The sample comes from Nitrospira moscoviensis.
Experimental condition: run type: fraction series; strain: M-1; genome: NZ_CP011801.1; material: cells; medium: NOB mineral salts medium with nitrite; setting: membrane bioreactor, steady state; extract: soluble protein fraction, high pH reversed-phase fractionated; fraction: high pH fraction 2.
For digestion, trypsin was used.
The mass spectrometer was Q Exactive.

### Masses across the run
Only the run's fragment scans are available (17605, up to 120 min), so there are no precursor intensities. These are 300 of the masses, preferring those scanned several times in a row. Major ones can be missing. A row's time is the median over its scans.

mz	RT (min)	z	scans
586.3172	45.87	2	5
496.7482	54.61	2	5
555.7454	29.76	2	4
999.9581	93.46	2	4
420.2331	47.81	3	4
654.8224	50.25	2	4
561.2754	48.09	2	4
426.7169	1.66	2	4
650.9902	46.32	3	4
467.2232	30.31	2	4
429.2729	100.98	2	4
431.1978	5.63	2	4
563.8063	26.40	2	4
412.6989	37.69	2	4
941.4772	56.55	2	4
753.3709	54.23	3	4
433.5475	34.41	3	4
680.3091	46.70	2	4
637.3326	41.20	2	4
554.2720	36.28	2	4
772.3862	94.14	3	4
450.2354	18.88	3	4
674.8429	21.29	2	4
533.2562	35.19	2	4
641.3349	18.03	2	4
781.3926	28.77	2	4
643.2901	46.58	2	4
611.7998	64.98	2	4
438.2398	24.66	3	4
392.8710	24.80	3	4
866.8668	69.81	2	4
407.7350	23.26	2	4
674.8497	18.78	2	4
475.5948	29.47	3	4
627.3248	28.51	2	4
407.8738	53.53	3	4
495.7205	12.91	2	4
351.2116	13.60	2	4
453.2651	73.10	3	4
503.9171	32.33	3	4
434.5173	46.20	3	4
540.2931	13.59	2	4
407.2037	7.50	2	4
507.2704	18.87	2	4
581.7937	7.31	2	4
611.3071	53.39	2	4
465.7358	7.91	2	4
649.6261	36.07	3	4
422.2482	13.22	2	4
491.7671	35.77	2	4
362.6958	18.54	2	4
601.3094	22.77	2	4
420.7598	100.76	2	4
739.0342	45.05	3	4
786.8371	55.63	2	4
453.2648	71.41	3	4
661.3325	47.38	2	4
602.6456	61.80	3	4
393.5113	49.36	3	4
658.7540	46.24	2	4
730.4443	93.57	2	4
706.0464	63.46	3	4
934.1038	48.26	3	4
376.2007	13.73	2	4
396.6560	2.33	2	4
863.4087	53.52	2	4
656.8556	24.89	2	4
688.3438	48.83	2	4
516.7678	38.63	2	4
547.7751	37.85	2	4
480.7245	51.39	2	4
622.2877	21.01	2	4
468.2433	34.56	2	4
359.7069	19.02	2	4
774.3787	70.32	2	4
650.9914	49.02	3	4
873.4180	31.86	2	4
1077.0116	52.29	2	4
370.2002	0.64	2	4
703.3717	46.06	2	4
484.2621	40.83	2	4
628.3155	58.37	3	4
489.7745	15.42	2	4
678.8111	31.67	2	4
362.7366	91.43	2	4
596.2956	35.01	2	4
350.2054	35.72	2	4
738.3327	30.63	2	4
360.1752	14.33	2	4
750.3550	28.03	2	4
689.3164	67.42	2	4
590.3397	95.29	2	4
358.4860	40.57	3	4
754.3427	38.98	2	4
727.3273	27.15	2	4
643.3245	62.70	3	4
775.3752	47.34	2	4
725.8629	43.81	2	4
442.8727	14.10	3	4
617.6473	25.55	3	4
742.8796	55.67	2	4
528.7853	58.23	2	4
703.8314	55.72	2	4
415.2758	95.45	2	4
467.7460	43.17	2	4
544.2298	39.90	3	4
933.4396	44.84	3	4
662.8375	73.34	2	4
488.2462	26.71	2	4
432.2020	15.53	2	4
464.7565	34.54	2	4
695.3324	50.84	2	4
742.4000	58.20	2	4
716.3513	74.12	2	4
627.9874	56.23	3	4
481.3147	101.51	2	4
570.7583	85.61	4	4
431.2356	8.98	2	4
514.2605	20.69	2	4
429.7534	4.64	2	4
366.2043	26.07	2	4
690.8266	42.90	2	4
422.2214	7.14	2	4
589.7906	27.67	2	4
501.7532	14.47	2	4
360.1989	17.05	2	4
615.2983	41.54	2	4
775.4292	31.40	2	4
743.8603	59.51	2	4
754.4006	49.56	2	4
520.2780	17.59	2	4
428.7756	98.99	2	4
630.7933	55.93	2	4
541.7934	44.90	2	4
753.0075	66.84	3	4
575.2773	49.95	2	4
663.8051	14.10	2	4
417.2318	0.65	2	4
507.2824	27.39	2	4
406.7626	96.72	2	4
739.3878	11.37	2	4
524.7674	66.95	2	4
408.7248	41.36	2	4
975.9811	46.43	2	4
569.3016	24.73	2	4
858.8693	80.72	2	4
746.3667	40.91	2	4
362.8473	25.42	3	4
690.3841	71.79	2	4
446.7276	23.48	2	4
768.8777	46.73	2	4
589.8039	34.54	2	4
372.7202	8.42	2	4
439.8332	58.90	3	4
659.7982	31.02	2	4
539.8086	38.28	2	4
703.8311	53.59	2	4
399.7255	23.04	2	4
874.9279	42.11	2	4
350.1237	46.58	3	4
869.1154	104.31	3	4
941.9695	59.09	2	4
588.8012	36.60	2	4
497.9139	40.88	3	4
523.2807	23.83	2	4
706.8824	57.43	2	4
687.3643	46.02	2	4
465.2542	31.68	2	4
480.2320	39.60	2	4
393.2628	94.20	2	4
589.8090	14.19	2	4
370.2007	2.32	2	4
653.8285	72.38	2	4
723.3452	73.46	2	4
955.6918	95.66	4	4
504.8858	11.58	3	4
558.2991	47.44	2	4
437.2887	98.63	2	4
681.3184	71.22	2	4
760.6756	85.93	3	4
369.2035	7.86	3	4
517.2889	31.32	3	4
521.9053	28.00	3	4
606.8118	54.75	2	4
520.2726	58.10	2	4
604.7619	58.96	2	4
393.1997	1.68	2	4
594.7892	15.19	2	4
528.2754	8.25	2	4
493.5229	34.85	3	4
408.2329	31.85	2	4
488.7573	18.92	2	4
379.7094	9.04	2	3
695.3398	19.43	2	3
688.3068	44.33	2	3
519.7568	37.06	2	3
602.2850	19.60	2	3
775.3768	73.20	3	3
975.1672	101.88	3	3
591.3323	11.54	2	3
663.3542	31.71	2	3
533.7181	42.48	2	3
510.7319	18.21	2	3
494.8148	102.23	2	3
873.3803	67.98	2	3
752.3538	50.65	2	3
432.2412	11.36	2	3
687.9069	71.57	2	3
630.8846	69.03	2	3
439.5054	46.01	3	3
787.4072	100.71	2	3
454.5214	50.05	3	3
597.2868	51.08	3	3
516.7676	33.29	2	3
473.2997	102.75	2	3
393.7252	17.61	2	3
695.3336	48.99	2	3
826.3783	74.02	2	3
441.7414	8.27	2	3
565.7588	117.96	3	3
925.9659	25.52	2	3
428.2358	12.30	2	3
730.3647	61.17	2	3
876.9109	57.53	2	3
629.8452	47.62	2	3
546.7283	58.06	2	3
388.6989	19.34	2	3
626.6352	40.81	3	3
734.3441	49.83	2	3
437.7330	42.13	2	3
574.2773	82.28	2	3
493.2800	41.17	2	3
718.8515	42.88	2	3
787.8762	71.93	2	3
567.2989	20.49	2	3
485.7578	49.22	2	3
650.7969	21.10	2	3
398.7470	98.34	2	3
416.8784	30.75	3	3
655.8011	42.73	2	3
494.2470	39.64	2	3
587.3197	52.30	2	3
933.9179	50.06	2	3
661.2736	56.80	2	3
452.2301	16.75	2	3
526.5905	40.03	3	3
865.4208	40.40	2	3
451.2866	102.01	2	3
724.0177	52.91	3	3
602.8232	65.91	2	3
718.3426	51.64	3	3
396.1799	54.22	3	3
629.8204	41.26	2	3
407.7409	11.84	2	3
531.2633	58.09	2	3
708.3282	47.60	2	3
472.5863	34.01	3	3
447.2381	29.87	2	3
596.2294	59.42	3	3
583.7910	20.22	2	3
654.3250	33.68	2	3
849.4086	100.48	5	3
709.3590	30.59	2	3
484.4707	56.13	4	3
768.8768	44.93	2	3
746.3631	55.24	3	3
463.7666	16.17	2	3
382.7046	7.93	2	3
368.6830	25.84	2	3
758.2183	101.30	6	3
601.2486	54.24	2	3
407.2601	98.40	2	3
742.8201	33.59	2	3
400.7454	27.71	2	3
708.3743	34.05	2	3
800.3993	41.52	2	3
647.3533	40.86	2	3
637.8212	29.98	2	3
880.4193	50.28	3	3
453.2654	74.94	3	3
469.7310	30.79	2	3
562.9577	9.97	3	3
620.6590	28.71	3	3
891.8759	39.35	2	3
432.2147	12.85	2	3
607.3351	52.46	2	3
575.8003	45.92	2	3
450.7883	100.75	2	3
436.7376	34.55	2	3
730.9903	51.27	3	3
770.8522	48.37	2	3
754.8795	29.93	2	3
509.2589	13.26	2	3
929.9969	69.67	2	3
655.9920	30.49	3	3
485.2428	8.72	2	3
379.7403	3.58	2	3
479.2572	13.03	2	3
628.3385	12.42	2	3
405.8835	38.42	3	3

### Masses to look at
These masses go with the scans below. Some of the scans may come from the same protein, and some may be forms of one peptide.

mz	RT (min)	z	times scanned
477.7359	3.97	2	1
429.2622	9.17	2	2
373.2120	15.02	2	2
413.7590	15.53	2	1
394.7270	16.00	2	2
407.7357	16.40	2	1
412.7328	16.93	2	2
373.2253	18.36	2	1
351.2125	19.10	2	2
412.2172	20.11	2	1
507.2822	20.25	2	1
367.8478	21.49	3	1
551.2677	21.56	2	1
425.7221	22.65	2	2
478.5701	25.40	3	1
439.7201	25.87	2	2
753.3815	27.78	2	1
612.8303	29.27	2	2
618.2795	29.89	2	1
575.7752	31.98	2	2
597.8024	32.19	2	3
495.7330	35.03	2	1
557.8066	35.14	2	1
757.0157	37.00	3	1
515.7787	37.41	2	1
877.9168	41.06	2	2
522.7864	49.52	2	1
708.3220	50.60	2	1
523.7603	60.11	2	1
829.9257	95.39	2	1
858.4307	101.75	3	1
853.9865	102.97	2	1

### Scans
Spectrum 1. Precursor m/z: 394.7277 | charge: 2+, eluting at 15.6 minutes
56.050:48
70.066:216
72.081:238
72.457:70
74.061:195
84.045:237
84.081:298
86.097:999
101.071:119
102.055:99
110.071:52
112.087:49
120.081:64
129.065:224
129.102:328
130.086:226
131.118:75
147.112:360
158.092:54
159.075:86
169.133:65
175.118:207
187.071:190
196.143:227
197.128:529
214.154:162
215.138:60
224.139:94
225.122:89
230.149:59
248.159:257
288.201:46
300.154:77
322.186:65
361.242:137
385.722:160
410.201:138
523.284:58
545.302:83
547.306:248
Peptide call: QIGELTK
How sure: secure
From: DNA2/NAM7 helicase helicase domain-containing protein (NITMOv2_0128, A0A0K2G6J9)
Marked peaks: {"147.112": "y1", "248.159": "y2", "361.242": "y3", "547.306": "y5", "129.102": "y1-H2O", "130.086": "y1-NH3", "230.149": "y2-H2O", "322.186": "y6-NH3(2+)", "224.139": "b2-H2O", "225.122": "b2-NH3", "410.201": "b4-H2O", "523.284": "b5-H2O", "101.071": "a1", "214.154": "a2", "385.722": "p-H2O(2+)", "159.075": "internal-GE-CO", "187.071": "internal-GE", "197.128": "internal-LT-H2O", "215.138": "internal-LT", "300.154": "internal-IGE", "74.061": "imm(T)", "84.045": "imm(E-H2O)", "84.081": "imm(K-NH3)", "86.097": "imm(L/I)", "102.055": "imm(E)"}

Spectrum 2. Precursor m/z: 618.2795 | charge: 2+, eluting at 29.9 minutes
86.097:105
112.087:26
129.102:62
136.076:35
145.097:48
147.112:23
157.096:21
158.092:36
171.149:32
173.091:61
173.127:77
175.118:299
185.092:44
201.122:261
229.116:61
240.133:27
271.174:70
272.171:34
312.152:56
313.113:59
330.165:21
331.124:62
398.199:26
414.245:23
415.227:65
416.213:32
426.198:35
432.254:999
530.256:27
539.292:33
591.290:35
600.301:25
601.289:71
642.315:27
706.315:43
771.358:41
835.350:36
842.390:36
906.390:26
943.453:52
Peptide call: DITAEDAM(+15.99)TPR
How sure: secure
From: HlyC/CorC family transporter (NITMOv2_2300, A0A0K2GCM9)
Marked peaks: {"175.118": "y1", "272.171": "y2", "591.290": "y5", "706.315": "y6", "835.350": "y7", "906.390": "y8", "229.116": "b2", "330.165": "b3", "158.092": "y1-NH3", "642.315": "y6-CH4SO", "771.358": "y7-CH4SO", "312.152": "b3-H2O", "201.122": "a2", "86.097": "imm(L/I)", "112.087": "imm(R-NH3)"}

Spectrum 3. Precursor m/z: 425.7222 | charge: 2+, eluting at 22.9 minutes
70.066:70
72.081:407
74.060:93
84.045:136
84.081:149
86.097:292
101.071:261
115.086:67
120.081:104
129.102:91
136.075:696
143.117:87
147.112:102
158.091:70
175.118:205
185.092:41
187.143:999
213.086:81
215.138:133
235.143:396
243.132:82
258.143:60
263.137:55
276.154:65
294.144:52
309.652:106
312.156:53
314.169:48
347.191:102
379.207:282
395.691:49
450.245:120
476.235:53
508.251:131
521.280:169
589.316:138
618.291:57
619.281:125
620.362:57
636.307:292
Peptide call: TLQEGFR
How sure: secure
From: Anthranilate phosphoribosyltransferase (trpD, A0A0K2GCM4)
Marked peaks: {"175.118": "y1", "379.207": "y3", "508.251": "y4", "636.307": "y5", "215.138": "b2", "158.091": "y1-NH3", "618.291": "y5-H2O", "619.281": "y5-NH3", "309.652": "y5-H2O(2+)", "74.060": "a1", "187.143": "a2", "84.045": "imm(E-H2O)", "86.097": "imm(L/I)", "101.071": "imm(Q)", "120.081": "imm(F)"}

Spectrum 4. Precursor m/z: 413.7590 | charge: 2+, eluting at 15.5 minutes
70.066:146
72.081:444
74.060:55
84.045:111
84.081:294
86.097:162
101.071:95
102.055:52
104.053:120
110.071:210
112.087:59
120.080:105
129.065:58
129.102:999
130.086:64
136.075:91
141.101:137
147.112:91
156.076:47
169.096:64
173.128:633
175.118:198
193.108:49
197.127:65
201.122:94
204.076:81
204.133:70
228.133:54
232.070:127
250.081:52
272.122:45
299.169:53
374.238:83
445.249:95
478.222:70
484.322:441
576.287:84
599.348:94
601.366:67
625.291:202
Peptide call: VKDPLVR
How sure: probable
From: Histidinol dehydrogenase (hisD, A0A0K2G8J1)
Marked peaks: {"175.118": "y1", "484.322": "y4", "599.348": "y5", "70.066": "imm(P)", "72.081": "imm(V)", "84.081": "imm(K-NH3)", "86.097": "imm(L/I)", "112.087": "imm(R-NH3)"}

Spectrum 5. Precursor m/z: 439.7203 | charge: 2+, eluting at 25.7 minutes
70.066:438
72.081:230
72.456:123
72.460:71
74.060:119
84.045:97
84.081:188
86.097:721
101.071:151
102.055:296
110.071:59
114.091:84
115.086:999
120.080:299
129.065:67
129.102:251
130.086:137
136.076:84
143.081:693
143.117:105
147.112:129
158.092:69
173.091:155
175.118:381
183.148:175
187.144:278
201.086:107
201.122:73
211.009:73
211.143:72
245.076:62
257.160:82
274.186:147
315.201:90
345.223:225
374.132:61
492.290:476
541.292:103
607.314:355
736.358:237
Peptide call: AAEDFAVR
How sure: secure
From: DUF218 domain-containing protein (NITMOv2_4013, A0A0K2GIF6)
Marked peaks: {"175.118": "y1", "274.186": "y2", "345.223": "y3", "492.290": "y4", "607.314": "y5", "736.358": "y6", "143.081": "b2", "158.092": "y1-NH3", "257.160": "y2-NH3", "115.086": "a2", "173.091": "internal-AE-CO", "201.086": "internal-AE", "245.076": "internal-ED", "72.081": "imm(V)", "84.045": "imm(E-H2O)", "102.055": "imm(E)", "120.080": "imm(F)"}

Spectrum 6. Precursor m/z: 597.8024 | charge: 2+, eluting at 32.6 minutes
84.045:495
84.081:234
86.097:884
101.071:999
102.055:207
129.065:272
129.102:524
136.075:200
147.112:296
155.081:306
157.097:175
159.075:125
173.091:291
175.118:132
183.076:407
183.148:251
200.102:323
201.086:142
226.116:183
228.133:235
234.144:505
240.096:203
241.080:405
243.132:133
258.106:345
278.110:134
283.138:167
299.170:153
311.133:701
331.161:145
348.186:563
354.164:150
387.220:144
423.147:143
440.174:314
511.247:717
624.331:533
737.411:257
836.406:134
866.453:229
Peptide call: EAQELLYNSK
How sure: secure
From: HlyC/CorC family transporter (NITMOv2_2300, A0A0K2GCM9)
Marked peaks: {"147.112": "y1", "234.144": "y2", "348.186": "y3", "511.247": "y4", "624.331": "y5", "737.411": "y6", "866.453": "y7", "201.086": "b2", "129.102": "y1-H2O", "331.161": "y3-NH3", "183.076": "b2-H2O", "311.133": "b3-H2O", "440.174": "b4-H2O", "102.055": "a1", "173.091": "a2", "200.102": "internal-AQ", "240.096": "internal-QE-H2O", "243.132": "internal-EL", "258.106": "internal-QE", "278.110": "internal-YN", "84.045": "imm(E-H2O)", "84.081": "imm(K-NH3)", "86.097": "imm(L/I)", "101.071": "imm(Q)", "136.075": "imm(Y)"}

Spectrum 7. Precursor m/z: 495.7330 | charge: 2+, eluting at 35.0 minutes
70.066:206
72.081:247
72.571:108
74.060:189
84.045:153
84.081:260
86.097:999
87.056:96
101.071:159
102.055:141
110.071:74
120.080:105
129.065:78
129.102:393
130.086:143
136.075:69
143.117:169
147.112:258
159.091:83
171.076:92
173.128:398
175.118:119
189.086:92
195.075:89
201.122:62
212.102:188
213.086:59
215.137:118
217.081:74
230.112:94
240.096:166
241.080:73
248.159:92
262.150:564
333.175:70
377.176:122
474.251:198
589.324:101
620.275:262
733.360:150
Peptide call: QELGWDSR
How sure: secure
From: Putative UDP-glucose 4-epimerase (NITMOv2_4165, A0A0K2GHX0)
Marked peaks: {"175.118": "y1", "262.150": "y2", "377.176": "y3", "620.275": "y5", "733.360": "y6", "240.096": "b2-H2O", "241.080": "b2-NH3", "101.071": "a1", "230.112": "a2", "84.045": "imm(E-H2O)", "86.097": "imm(L/I)", "102.055": "imm(E)", "159.091": "imm(W)"}

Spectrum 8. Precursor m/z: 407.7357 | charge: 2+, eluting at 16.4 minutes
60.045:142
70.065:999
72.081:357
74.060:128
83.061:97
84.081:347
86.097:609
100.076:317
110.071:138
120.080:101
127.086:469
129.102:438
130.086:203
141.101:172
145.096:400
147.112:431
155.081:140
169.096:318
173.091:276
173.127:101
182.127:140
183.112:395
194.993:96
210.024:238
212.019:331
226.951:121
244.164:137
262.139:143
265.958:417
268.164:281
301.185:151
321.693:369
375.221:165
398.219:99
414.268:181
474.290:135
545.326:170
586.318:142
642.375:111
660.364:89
Peptide call: ATPAVLDK
How sure: secure
From: Putative Quinol-cytochrome c reductase, FeS subunit, modulated with PRC-barrel (Modular protein) (NITMOv2_0734, A0A0K2G8A8)
Marked peaks: {"147.112": "y1", "262.139": "y2", "375.221": "y3", "474.290": "y4", "545.326": "y5", "642.375": "y6", "321.693": "y6(2+)", "173.091": "b2", "129.102": "y1-H2O", "130.086": "y1-NH3", "155.081": "b2-H2O", "145.096": "a2", "141.101": "internal-PA-CO", "169.096": "internal-PA", "268.164": "internal-PAV", "70.065": "imm(P)", "72.081": "imm(V)", "74.060": "imm(T)", "84.081": "imm(K-NH3)", "86.097": "imm(L/I)"}

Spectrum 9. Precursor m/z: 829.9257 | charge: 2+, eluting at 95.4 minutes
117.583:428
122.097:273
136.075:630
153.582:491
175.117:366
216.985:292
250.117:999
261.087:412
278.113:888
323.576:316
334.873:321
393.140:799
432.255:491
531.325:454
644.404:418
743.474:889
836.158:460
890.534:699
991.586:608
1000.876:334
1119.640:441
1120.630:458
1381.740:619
Peptide call: NYDFQTFVLVASVR
How sure: secure
From: Probable transaldolase (tal, A0A0K2G788)
Marked peaks: {"175.117": "y1", "432.255": "y4", "531.325": "y5", "644.404": "y6", "743.474": "y7", "890.534": "y8", "991.586": "y9", "1119.640": "y10", "1381.740": "y12", "278.113": "b2", "393.140": "b3", "261.087": "b2-NH3", "250.117": "a2", "136.075": "imm(Y)"}

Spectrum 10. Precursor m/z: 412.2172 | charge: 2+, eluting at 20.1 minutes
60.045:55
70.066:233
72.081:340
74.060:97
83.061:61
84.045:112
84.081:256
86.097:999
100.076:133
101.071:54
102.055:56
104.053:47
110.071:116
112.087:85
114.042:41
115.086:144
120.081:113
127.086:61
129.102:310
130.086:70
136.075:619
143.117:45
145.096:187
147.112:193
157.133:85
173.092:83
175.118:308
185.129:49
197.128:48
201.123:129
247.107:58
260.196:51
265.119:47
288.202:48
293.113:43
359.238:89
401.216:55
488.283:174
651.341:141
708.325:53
Peptide call: ATYEALR
How sure: secure
From: Putative Secretion protein HlyD (NITMOv2_2920, A0A0K2GEE3)
Marked peaks: {"175.118": "y1", "288.202": "y2", "359.238": "y3", "488.283": "y4", "651.341": "y5", "173.092": "b2", "145.096": "a2", "157.133": "internal-AL-CO", "185.129": "internal-AL", "247.107": "internal-TY-H2O", "265.119": "internal-TY", "293.113": "internal-YE", "74.060": "imm(T)", "84.045": "imm(E-H2O)", "86.097": "imm(L/I)", "102.055": "imm(E)", "112.087": "imm(R-NH3)", "136.075": "imm(Y)"}

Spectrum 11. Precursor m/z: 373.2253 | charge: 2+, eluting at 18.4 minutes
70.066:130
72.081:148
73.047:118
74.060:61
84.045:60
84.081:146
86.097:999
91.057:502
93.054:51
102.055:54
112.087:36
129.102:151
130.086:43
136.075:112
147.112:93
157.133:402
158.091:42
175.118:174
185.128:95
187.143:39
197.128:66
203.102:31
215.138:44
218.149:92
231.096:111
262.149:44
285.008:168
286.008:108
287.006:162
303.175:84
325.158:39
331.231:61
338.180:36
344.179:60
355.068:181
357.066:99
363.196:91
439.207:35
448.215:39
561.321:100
Peptide call: ALTELAK
How sure: probable
From: HlyC/CorC family transporter (NITMOv2_2300, A0A0K2GCM9)
Marked peaks: {"147.112": "y1", "218.149": "y2", "331.231": "y3", "561.321": "y5", "185.128": "b2", "129.102": "y1-H2O", "130.086": "y1-NH3", "157.133": "a2", "344.179": "internal-LTE", "74.060": "imm(T)", "84.045": "imm(E-H2O)", "84.081": "imm(K-NH3)", "86.097": "imm(L/I)", "102.055": "imm(E)"}

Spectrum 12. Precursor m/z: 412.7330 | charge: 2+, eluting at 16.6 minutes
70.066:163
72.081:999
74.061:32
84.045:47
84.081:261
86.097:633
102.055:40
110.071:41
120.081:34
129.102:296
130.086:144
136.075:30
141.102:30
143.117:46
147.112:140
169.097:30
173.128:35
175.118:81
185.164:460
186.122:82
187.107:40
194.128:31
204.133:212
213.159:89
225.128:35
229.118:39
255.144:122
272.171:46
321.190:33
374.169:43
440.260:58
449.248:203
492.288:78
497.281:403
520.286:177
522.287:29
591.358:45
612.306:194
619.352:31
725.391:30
Peptide call: VLDGPAPR
How sure: secure
From: Putative Quinol-cytochrome c reductase, FeS subunit, modulated with PRC-barrel (Modular protein) (NITMOv2_0734, A0A0K2G8A8)
Marked peaks: {"175.118": "y1", "272.171": "y2", "440.260": "y4", "497.281": "y5", "612.306": "y6", "725.391": "y7", "213.159": "b2", "255.144": "y2-NH3", "185.164": "a2", "141.102": "internal-PA-CO", "169.097": "internal-PA", "229.118": "internal-LD", "70.066": "imm(P)", "72.081": "imm(V)", "86.097": "imm(L/I)"}

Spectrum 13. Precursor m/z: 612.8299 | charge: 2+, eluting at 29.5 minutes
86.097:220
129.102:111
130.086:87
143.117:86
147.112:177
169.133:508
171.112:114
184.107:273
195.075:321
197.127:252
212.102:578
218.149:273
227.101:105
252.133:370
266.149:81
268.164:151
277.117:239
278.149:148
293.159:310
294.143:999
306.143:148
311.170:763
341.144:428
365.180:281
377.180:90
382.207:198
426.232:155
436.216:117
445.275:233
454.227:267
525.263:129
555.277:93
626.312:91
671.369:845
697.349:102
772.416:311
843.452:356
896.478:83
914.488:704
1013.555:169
Peptide call: NPVAATPENIAK
How sure: secure
From: Putative Monoheme cytochrome c (NITMOv2_3685, A0A0K2GHH6)
Marked peaks: {"147.112": "y1", "218.149": "y2", "445.275": "y4", "671.369": "y6", "772.416": "y7", "843.452": "y8", "914.488": "y9", "1013.555": "y10", "212.102": "b2", "311.170": "b3", "382.207": "b4", "129.102": "y1-H2O", "130.086": "y1-NH3", "896.478": "y9-H2O", "195.075": "b2-NH3", "293.159": "b3-H2O", "294.143": "b3-NH3", "365.180": "b4-NH3", "436.216": "b5-NH3", "184.107": "a2", "143.117": "internal-VA-CO", "169.133": "internal-PV-CO", "171.112": "internal-VA", "197.127": "internal-PV", "227.101": "internal-PE", "268.164": "internal-PVA", "341.144": "internal-PEN", "454.227": "internal-PENI", "525.263": "internal-PENIA", "86.097": "imm(L/I)"}

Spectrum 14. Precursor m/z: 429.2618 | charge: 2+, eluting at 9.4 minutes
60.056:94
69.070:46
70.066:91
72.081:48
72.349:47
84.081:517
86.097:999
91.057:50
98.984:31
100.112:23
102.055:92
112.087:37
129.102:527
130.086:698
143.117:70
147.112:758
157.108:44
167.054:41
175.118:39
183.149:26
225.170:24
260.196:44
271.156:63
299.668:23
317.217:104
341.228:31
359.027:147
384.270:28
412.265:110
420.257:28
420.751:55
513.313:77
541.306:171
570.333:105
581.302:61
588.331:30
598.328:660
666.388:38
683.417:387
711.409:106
Peptide call: RLAAEGIK
How sure: secure
From: Probable transaldolase (tal, A0A0K2G788)
Marked peaks: {"147.112": "y1", "260.196": "y2", "317.217": "y3", "588.331": "y6", "341.228": "b3", "412.265": "b4", "541.306": "b5", "271.156": "b5(2+)", "598.328": "b6", "299.668": "b6(2+)", "711.409": "b7", "129.102": "y1-H2O", "130.086": "y1-NH3", "581.302": "b6-NH3", "384.270": "a4", "513.313": "a5", "570.333": "a6", "683.417": "a7", "420.257": "p-H2O(2+)", "420.751": "p-NH3(2+)", "84.081": "imm(K-NH3)", "86.097": "imm(L/I)", "102.055": "imm(E)", "112.087": "imm(R-NH3)"}

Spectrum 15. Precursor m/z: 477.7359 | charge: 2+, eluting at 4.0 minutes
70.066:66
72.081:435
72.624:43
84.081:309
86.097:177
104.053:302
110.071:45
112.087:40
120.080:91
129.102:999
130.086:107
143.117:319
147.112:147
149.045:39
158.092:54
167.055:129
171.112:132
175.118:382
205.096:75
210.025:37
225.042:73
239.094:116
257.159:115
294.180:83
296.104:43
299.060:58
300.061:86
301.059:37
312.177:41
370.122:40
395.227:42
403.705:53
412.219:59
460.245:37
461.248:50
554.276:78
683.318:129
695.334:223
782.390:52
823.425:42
Peptide call: MKGNETFK
How sure: secure
From: Beta-ketoacyl-[acyl-carrier-protein] synthase III (fabH, A0A0K2G811)
Marked peaks: {"147.112": "y1", "294.180": "y2", "395.227": "y3", "695.334": "y6", "823.425": "y7", "412.219": "y7(2+)", "129.102": "y1-H2O", "130.086": "y1-NH3", "403.705": "y7-NH3(2+)", "84.081": "imm(K-NH3)", "104.053": "imm(M)", "120.080": "imm(F)"}

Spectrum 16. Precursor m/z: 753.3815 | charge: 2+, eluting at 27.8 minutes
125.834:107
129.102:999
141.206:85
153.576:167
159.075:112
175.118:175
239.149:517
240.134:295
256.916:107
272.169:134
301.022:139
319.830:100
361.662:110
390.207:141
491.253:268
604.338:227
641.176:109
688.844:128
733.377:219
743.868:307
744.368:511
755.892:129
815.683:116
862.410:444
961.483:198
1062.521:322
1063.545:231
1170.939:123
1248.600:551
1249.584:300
Peptide call: QKGETVEEITGSAR via the M+1 peak
How sure: secure
From: Anthranilate phosphoribosyltransferase (trpD, A0A0K2GCM4)
Marked peaks: {"175.118": "y1", "390.207": "y4", "491.253": "y5", "604.338": "y6", "733.377": "y7", "862.410": "y8", "961.483": "y9", "1062.521": "y10", "1248.600": "y12", "688.844": "y13(2+)", "239.149": "b2-H2O", "240.134": "b2-NH3", "743.868": "p-H2O(2+)", "744.368": "p-NH3(2+)", "159.075": "internal-TG"}

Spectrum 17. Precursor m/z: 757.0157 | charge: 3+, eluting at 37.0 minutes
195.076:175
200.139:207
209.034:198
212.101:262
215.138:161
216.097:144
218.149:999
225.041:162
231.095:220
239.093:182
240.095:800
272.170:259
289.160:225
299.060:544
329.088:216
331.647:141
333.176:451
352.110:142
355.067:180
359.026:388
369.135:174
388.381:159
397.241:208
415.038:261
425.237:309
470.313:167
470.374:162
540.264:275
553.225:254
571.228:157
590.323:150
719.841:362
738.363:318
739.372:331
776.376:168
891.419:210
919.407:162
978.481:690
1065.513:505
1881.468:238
Peptide call: EQETTEIGSTQSPSFDEQKK
How sure: probable
From: Uncharacterized protein (NITMOv2_1129, A0A0K2G9E6)
Marked peaks: {"978.481": "y8", "1065.513": "y9", "719.841": "y13(2+)", "776.376": "y14(2+)", "891.419": "y16(2+)", "240.095": "b2-H2O", "369.135": "b3-H2O", "571.228": "b5-H2O"}

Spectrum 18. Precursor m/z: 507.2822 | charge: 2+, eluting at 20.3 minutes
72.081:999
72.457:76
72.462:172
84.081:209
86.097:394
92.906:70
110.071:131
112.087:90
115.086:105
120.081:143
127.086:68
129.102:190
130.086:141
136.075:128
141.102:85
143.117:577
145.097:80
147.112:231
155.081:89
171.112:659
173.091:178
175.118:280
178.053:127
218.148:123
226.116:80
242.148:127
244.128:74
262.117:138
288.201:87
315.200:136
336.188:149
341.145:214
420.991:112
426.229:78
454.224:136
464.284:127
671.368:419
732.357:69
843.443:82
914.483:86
Relative to scan 13, the neutral mass is about 211.10 Da lighter. Recurring here: that scan's y1, y2, y6 and y9. Shifted by that mass: that scan's b4 to 171.112 (b2 here).
Peptide call: VAATPENIAK
How sure: secure
From: Putative Monoheme cytochrome c (NITMOv2_3685, A0A0K2GHH6)
Marked peaks: {"147.112": "y1", "218.148": "y2", "671.368": "y6", "336.188": "y6(2+)", "914.483": "y9", "171.112": "b2", "242.148": "b3", "129.102": "y1-H2O", "130.086": "y1-NH3", "143.117": "a2", "145.097": "internal-AT-CO", "155.081": "internal-AT-H2O", "173.091": "internal-AT", "226.116": "internal-AAT-H2O", "244.128": "internal-AAT", "341.145": "internal-PEN", "454.224": "internal-PENI", "72.081": "imm(V)", "84.081": "imm(K-NH3)", "86.097": "imm(L/I)"}

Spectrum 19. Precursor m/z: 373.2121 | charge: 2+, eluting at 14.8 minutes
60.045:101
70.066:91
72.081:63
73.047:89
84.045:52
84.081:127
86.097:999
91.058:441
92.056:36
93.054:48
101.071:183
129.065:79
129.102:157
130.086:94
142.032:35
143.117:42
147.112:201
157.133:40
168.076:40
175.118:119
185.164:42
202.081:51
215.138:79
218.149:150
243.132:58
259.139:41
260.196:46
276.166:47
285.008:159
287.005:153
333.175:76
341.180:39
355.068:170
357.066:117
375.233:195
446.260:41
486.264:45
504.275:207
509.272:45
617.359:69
Peptide call: GALEVTR
How sure: secure
From: CRISPR-associated protein Cas7/Cst2/DevR (devR, A0A0K2GBH8)
Marked peaks: {"175.118": "y1", "276.166": "y2", "375.233": "y3", "504.275": "y4", "617.359": "y5", "129.065": "b2", "259.139": "y2-NH3", "486.264": "y4-H2O", "101.071": "a2", "215.138": "internal-LE-CO", "243.132": "internal-LE", "72.081": "imm(V)", "84.045": "imm(E-H2O)", "86.097": "imm(L/I)"}

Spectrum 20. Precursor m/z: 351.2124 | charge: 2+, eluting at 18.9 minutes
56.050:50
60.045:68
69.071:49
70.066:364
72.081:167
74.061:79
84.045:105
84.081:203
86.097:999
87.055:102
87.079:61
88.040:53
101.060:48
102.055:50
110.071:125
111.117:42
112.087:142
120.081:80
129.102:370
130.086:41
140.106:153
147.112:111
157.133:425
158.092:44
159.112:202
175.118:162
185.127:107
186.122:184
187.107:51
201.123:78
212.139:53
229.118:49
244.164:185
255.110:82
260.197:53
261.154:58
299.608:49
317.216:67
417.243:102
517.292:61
Relative to scan 14, this peptide measures about 156.10 Da lighter. Shared peaks include that scan's y1, y2 and y3. Shifted by that mass: scan 14's b3 to 185.127 (b2 here).
Peptide call: LAAEGIK
How sure: probable
From: Probable transaldolase (tal, A0A0K2G788)
Marked peaks: {"147.112": "y1", "260.197": "y2", "317.216": "y3", "517.292": "y5", "185.127": "b2", "129.102": "y1-H2O", "130.086": "y1-NH3", "157.133": "a2", "84.045": "imm(E-H2O)", "84.081": "imm(K-NH3)", "86.097": "imm(L/I)", "102.055": "imm(E)"}

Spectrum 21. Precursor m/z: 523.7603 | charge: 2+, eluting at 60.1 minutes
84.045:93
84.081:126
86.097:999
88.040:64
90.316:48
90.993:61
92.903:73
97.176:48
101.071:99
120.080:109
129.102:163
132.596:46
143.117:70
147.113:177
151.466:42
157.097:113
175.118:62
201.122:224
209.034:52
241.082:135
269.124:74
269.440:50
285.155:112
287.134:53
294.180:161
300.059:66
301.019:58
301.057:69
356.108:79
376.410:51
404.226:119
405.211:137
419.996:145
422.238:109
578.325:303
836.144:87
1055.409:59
Peptide call: (-17.03)-QEDIGVQFK
How sure: secure
From: Putative Quinol-cytochrome c reductase, FeS subunit, modulated with PRC-barrel (Modular protein) (NITMOv2_0734, A0A0K2G8A8)
Marked peaks: {"147.113": "y1", "294.180": "y2", "422.238": "y3", "578.325": "y5", "241.082": "b2", "356.108": "b3", "129.102": "y1-H2O", "404.226": "y3-H2O", "405.211": "y3-NH3", "84.045": "a1", "157.097": "internal-GV", "285.155": "internal-GVQ", "84.081": "imm(K-NH3)", "86.097": "imm(L/I)", "88.040": "imm(D)", "101.071": "imm(Q)", "120.080": "imm(F)"}

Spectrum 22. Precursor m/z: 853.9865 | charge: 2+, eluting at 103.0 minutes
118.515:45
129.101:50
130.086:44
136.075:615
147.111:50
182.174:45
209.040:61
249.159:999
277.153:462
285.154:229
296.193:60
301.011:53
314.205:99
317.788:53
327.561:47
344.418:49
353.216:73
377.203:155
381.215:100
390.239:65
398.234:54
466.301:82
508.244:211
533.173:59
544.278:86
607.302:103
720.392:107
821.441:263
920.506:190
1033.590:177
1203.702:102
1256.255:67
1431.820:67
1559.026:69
Peptide call: YILNGLLVTLVMTEK
How sure: secure
From: Beta sliding clamp (dnaN, A0A0K2G663)
Marked peaks: {"147.111": "y1", "377.203": "y3", "508.244": "y4", "607.302": "y5", "720.392": "y6", "821.441": "y7", "920.506": "y8", "1033.590": "y9", "1203.702": "y11", "277.153": "b2", "390.239": "b3", "1431.820": "b13", "129.101": "y1-H2O", "130.086": "y1-NH3", "544.278": "b5-NH3", "249.159": "a2", "285.154": "internal-LNG", "296.193": "internal-LVT-H2O", "314.205": "internal-LVT", "136.075": "imm(Y)"}

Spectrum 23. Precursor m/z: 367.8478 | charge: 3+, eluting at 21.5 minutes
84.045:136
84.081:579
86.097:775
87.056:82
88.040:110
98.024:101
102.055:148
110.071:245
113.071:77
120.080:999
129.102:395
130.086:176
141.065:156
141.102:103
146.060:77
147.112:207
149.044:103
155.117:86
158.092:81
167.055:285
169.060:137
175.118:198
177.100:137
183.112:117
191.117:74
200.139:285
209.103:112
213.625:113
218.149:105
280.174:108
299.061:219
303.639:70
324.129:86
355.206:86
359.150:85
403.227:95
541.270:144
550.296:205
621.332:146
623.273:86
Peptide call: NIEGFDAHAK
How sure: probable
From: Histidinol dehydrogenase (hisD, A0A0K2G8J1)
Marked peaks: {"147.112": "y1", "218.149": "y2", "355.206": "y3", "213.625": "y4(2+)", "541.270": "y5", "129.102": "y1-H2O", "130.086": "y1-NH3", "87.056": "a1", "200.139": "a2", "209.103": "internal-AH", "324.129": "internal-DAH", "84.045": "imm(E-H2O)", "84.081": "imm(K-NH3)", "86.097": "imm(L/I)", "88.040": "imm(D)", "102.055": "imm(E)", "110.071": "imm(H)", "120.080": "imm(F)"}

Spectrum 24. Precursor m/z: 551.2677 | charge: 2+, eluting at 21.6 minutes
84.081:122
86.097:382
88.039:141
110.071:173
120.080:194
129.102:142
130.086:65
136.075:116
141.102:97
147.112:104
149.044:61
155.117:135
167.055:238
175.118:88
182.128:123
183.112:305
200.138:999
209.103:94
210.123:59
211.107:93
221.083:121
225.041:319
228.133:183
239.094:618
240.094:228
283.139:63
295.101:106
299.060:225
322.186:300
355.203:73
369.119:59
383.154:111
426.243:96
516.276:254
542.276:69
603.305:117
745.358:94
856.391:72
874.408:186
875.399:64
Peptide call: NIEGFDAHAK
How sure: secure
From: Histidinol dehydrogenase (hisD, A0A0K2G8J1)
Marked peaks: {"147.112": "y1", "355.203": "y3", "426.243": "y4", "745.358": "y7", "874.408": "y8", "228.133": "b2", "129.102": "y1-H2O", "130.086": "y1-NH3", "856.391": "y8-H2O", "210.123": "b2-H2O", "211.107": "b2-NH3", "200.138": "a2", "84.081": "imm(K-NH3)", "86.097": "imm(L/I)", "88.039": "imm(D)", "110.071": "imm(H)", "120.080": "imm(F)"}

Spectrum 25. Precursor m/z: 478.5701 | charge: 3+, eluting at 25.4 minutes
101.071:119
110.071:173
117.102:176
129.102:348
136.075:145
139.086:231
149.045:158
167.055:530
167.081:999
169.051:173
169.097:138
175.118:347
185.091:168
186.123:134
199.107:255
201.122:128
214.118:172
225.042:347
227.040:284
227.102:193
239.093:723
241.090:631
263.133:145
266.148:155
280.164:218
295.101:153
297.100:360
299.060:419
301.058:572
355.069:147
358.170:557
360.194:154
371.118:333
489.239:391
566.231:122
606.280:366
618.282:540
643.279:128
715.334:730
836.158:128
Peptide call: KEYAGGLPEENAR
How sure: secure
From: Anthranilate phosphoribosyltransferase (trpD, A0A0K2GCM4)
Marked peaks: {"175.118": "y1", "360.194": "y3", "489.239": "y4", "618.282": "y5", "715.334": "y6", "358.170": "y6(2+)", "606.280": "b6", "136.075": "imm(Y)"}

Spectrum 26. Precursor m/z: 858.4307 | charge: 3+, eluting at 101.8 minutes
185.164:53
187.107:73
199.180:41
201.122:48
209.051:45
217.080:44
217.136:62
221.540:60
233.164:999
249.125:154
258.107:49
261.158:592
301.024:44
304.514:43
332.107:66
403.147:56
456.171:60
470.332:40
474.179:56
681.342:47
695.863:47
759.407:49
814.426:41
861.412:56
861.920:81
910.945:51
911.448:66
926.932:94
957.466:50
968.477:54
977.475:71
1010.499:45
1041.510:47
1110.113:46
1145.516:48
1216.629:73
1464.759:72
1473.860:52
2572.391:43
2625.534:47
Peptide call: FLVSEDAAYITGHVLHVNGGMLMV
How sure: uncertain
From: 3-oxoacyl-[acyl-carrier-protein] reductase (fabG, A0A0K2G836), if the peptide is right
Marked peaks: {"249.125": "y2", "957.466": "y9", "1464.759": "y14", "261.158": "b2", "233.164": "a2", "187.107": "internal-VS", "217.080": "internal-SE", "258.107": "internal-DAA", "332.107": "internal-SED", "403.147": "internal-SEDA"}

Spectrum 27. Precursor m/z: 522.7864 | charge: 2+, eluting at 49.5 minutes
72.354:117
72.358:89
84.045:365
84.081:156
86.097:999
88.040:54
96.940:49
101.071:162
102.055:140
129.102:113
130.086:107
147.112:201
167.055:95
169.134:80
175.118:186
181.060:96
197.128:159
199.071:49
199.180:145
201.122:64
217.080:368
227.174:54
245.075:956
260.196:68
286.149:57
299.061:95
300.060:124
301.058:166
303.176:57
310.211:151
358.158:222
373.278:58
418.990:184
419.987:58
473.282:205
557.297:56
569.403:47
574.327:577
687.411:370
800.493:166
Peptide call: DELLTGLQR
How sure: secure
From: Beta sliding clamp (dnaN, A0A0K2G663)
Marked peaks: {"175.118": "y1", "303.176": "y2", "473.282": "y4", "574.327": "y5", "687.411": "y6", "800.493": "y7", "245.075": "b2", "358.158": "b3", "286.149": "y2-NH3", "557.297": "y5-NH3", "88.040": "a1", "217.080": "a2", "199.180": "internal-LL-CO", "227.174": "internal-LL", "84.045": "imm(E-H2O)", "86.097": "imm(L/I)", "101.071": "imm(Q)", "102.055": "imm(E)"}

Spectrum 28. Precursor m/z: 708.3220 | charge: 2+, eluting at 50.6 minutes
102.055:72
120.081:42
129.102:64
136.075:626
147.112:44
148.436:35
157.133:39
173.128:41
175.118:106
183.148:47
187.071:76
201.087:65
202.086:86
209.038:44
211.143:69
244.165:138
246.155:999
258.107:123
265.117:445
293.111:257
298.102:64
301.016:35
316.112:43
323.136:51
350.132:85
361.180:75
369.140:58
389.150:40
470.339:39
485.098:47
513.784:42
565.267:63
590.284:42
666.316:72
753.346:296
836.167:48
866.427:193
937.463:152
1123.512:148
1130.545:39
Peptide call: YEGEALSTGFN(+0.98)AR
How sure: secure
From: Beta sliding clamp (dnaN, A0A0K2G663)
Marked peaks: {"175.118": "y1", "246.155": "y2", "361.180": "y3", "565.267": "y5", "666.316": "y6", "753.346": "y7", "866.427": "y8", "937.463": "y9", "293.111": "b2", "350.132": "b3", "265.117": "a2", "187.071": "internal-EG", "201.087": "internal-EA", "258.107": "internal-GEA", "298.102": "internal-EGE-H2O", "316.112": "internal-EGE", "102.055": "imm(E)", "120.081": "imm(F)", "136.075": "imm(Y)"}

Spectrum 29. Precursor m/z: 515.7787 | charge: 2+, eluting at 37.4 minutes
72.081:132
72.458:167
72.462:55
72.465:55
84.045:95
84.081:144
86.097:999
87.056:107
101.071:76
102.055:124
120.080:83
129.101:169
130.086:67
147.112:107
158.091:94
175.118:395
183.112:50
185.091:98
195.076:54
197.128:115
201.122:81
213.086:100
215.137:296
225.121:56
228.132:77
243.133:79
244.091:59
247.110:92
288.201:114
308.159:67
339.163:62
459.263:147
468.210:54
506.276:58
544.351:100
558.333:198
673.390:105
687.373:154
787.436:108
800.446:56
Peptide call: ETLEVNGLR
How sure: secure
From: Beta-ketoacyl-[acyl-carrier-protein] synthase III (fabH, A0A0K2G811)
Marked peaks: {"175.118": "y1", "288.201": "y2", "459.263": "y4", "558.333": "y5", "687.373": "y6", "158.091": "y1-NH3", "213.086": "b2-H2O", "102.055": "a1", "197.128": "internal-TL-H2O", "215.137": "internal-TL", "225.121": "internal-LE-H2O", "243.133": "internal-LE", "72.081": "imm(V)", "84.045": "imm(E-H2O)", "86.097": "imm(L/I)", "87.056": "imm(N)"}

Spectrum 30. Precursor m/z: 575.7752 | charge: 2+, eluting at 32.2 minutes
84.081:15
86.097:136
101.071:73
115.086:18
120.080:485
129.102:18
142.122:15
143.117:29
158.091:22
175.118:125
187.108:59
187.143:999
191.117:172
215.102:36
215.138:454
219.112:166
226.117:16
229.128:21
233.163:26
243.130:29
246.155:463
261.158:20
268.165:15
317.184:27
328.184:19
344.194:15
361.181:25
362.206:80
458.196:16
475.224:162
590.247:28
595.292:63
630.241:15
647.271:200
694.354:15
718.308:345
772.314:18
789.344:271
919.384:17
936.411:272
Peptide call: TLFAAGDNDAR
How sure: secure
From: Beta sliding clamp (dnaN, A0A0K2G663)
Marked peaks: {"175.118": "y1", "246.155": "y2", "361.181": "y3", "475.224": "y4", "590.247": "y5", "647.271": "y6", "718.308": "y7", "789.344": "y8", "936.411": "y9", "215.138": "b2", "362.206": "b3", "158.091": "y1-NH3", "229.128": "y2-NH3", "458.196": "y4-NH3", "630.241": "y6-NH3", "772.314": "y8-NH3", "919.384": "y9-NH3", "344.194": "b3-H2O", "187.143": "a2", "191.117": "internal-FA-CO", "219.112": "internal-FA", "233.163": "internal-LF-CO", "261.158": "internal-LF", "86.097": "imm(L/I)", "120.080": "imm(F)"}

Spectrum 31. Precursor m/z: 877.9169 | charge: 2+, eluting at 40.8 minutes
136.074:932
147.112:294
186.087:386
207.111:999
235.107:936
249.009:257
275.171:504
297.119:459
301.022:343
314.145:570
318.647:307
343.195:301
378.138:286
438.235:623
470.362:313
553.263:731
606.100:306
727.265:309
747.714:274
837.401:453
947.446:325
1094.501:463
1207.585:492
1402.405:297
Peptide call: AYGQQIEQGQVDYQK
How sure: secure
From: DUF507 domain-containing protein (NITMOv2_1454, A0A0K2GA85)
Marked peaks: {"147.112": "y1", "275.171": "y2", "438.235": "y3", "553.263": "y4", "837.401": "y7", "1094.501": "y9", "1207.585": "y10", "235.107": "b2", "947.446": "y8-H2O", "207.111": "a2", "186.087": "internal-GQ", "314.145": "internal-GQQ", "136.074": "imm(Y)"}

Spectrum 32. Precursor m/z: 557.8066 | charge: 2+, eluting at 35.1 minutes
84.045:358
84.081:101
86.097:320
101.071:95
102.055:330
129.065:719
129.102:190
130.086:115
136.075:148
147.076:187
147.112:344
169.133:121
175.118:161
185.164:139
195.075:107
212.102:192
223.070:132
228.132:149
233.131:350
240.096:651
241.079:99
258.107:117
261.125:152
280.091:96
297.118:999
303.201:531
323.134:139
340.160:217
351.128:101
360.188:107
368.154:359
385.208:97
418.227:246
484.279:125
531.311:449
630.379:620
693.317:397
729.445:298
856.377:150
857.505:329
Peptide call: EQGAVVLDGVK
How sure: secure
From: CRISPR-associated protein Cas7/Cst2/DevR (devR, A0A0K2GBH8)
Marked peaks: {"147.112": "y1", "303.201": "y3", "418.227": "y4", "531.311": "y5", "630.379": "y6", "729.445": "y7", "857.505": "y9", "258.107": "b2", "129.102": "y1-H2O", "130.086": "y1-NH3", "484.279": "y10-H2O(2+)", "240.096": "b2-H2O", "241.079": "b2-NH3", "297.118": "b3-H2O", "368.154": "b4-H2O", "102.055": "a1", "129.065": "internal-GA", "228.132": "internal-GAV", "385.208": "internal-VLDG", "84.045": "imm(E-H2O)", "84.081": "imm(K-NH3)", "86.097": "imm(L/I)", "101.071": "imm(Q)"}

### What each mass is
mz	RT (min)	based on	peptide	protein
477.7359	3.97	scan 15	MKGNETFK	fabH
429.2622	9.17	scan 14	RLAAEGIK	tal
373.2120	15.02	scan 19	GALEVTR	devR
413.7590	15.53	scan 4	VKDPLVR	hisD
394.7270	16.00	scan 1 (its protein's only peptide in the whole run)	QIGELTK	DNA2/NAM7 helicase helicase domain-containing protein (A0A0K2G6J9) (rests on one peptide)
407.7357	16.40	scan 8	ATPAVLDK	Putative Quinol-cytochrome c reductase, FeS subunit, modulated with PRC-barrel (Modular protein) (A0A0K2G8A8)
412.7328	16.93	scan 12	VLDGPAPR	Putative Quinol-cytochrome c reductase, FeS subunit, modulated with PRC-barrel (Modular protein) (A0A0K2G8A8)
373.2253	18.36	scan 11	ALTELAK	HlyC/CorC family transporter (A0A0K2GCM9)
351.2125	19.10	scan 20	LAAEGIK	tal
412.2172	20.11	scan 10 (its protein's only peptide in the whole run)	ATYEALR	Putative Secretion protein HlyD (A0A0K2GEE3) (rests on one peptide)
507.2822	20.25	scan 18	VAATPENIAK	Putative Monoheme cytochrome c (A0A0K2GHH6)
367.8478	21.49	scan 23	NIEGFDAHAK	hisD
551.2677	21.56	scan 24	NIEGFDAHAK	hisD
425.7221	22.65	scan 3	TLQEGFR	trpD
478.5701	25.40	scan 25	KEYAGGLPEENAR	trpD
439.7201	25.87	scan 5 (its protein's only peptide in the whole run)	AAEDFAVR	DUF218 domain-containing protein (A0A0K2GIF6) (rests on one peptide)
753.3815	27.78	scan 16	QKGETVEEITGSAR via the M+1 peak	trpD
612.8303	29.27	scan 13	NPVAATPENIAK	Putative Monoheme cytochrome c (A0A0K2GHH6)
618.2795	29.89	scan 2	DITAEDAM(+15.99)TPR	HlyC/CorC family transporter (A0A0K2GCM9)
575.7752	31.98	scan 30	TLFAAGDNDAR	dnaN
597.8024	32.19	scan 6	EAQELLYNSK	HlyC/CorC family transporter (A0A0K2GCM9)
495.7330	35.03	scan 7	QELGWDSR	Putative UDP-glucose 4-epimerase (A0A0K2GHX0)
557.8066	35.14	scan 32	EQGAVVLDGVK	devR
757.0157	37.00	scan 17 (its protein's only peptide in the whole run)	EQETTEIGSTQSPSFDEQKK	Uncharacterized protein (A0A0K2G9E6) (rests on one peptide)
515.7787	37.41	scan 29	ETLEVNGLR	fabH
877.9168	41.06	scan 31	AYGQQIEQGQVDYQK	DUF507 domain-containing protein (A0A0K2GA85)
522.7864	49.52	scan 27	DELLTGLQR	dnaN
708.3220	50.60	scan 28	YEGEALSTGFN(+0.98)AR	dnaN
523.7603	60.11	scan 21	(-17.03)-QEDIGVQFK	Putative Quinol-cytochrome c reductase, FeS subunit, modulated with PRC-barrel (Modular protein) (A0A0K2G8A8)
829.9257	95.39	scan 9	NYDFQTFVLVASVR	tal
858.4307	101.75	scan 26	FLVSEDAAYITGHVLHVNGGMLMV (uncertain)	fabG, if the peptide is right
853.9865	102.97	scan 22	YILNGLLVTLVMTEK	dnaN

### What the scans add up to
- Scans 2, 6 and 11: 3 peptides of HlyC/CorC family transporter (NITMOv2_2300, A0A0K2GCM9). These scans cover residues 196-206, 220-229 and 252-258 of its 424 residues.
- Scans 3, 16 and 25: 3 peptides of Anthranilate phosphoribosyltransferase (trpD, A0A0K2GCM4). These scans cover residues 47-60, 262-274 and 307-313 of its 341 residues.
- Scans 4, 23 and 24: 2 peptides of Histidinol dehydrogenase (hisD, A0A0K2G8J1). These scans cover residues 402-408 and 411-420 of its 427 residues.
- Scans 8, 12 and 21: 3 peptides of Putative Quinol-cytochrome c reductase, FeS subunit, modulated with PRC-barrel (Modular protein) (NITMOv2_0734, A0A0K2G8A8). These scans cover residues 166-174, 198-205 and 272-279 of its 312 residues.
- Scans 9, 14 and 20: 3 peptides of Probable transaldolase (tal, A0A0K2G788). These scans cover residues 96-103 and 153-166 of its 215 residues.
- Scans 13 and 18: 2 peptides of Putative Monoheme cytochrome c (NITMOv2_3685, A0A0K2GHH6). These scans cover residues 47-58 of its 149 residues.
- Scans 15 and 29: 2 peptides of Beta-ketoacyl-[acyl-carrier-protein] synthase III (fabH, A0A0K2G811). These scans cover residues 214-221 and 233-241 of its 324 residues.
- Scans 19 and 32: 2 peptides of CRISPR-associated protein Cas7/Cst2/DevR (devR, A0A0K2GBH8). These scans cover residues 140-146 and 287-297 of its 314 residues.
- Scans 22, 27, 28 and 30: 4 peptides of Beta sliding clamp (dnaN, A0A0K2G663). These scans cover residues 8-16, 141-166 and 319-331 of its 375 residues.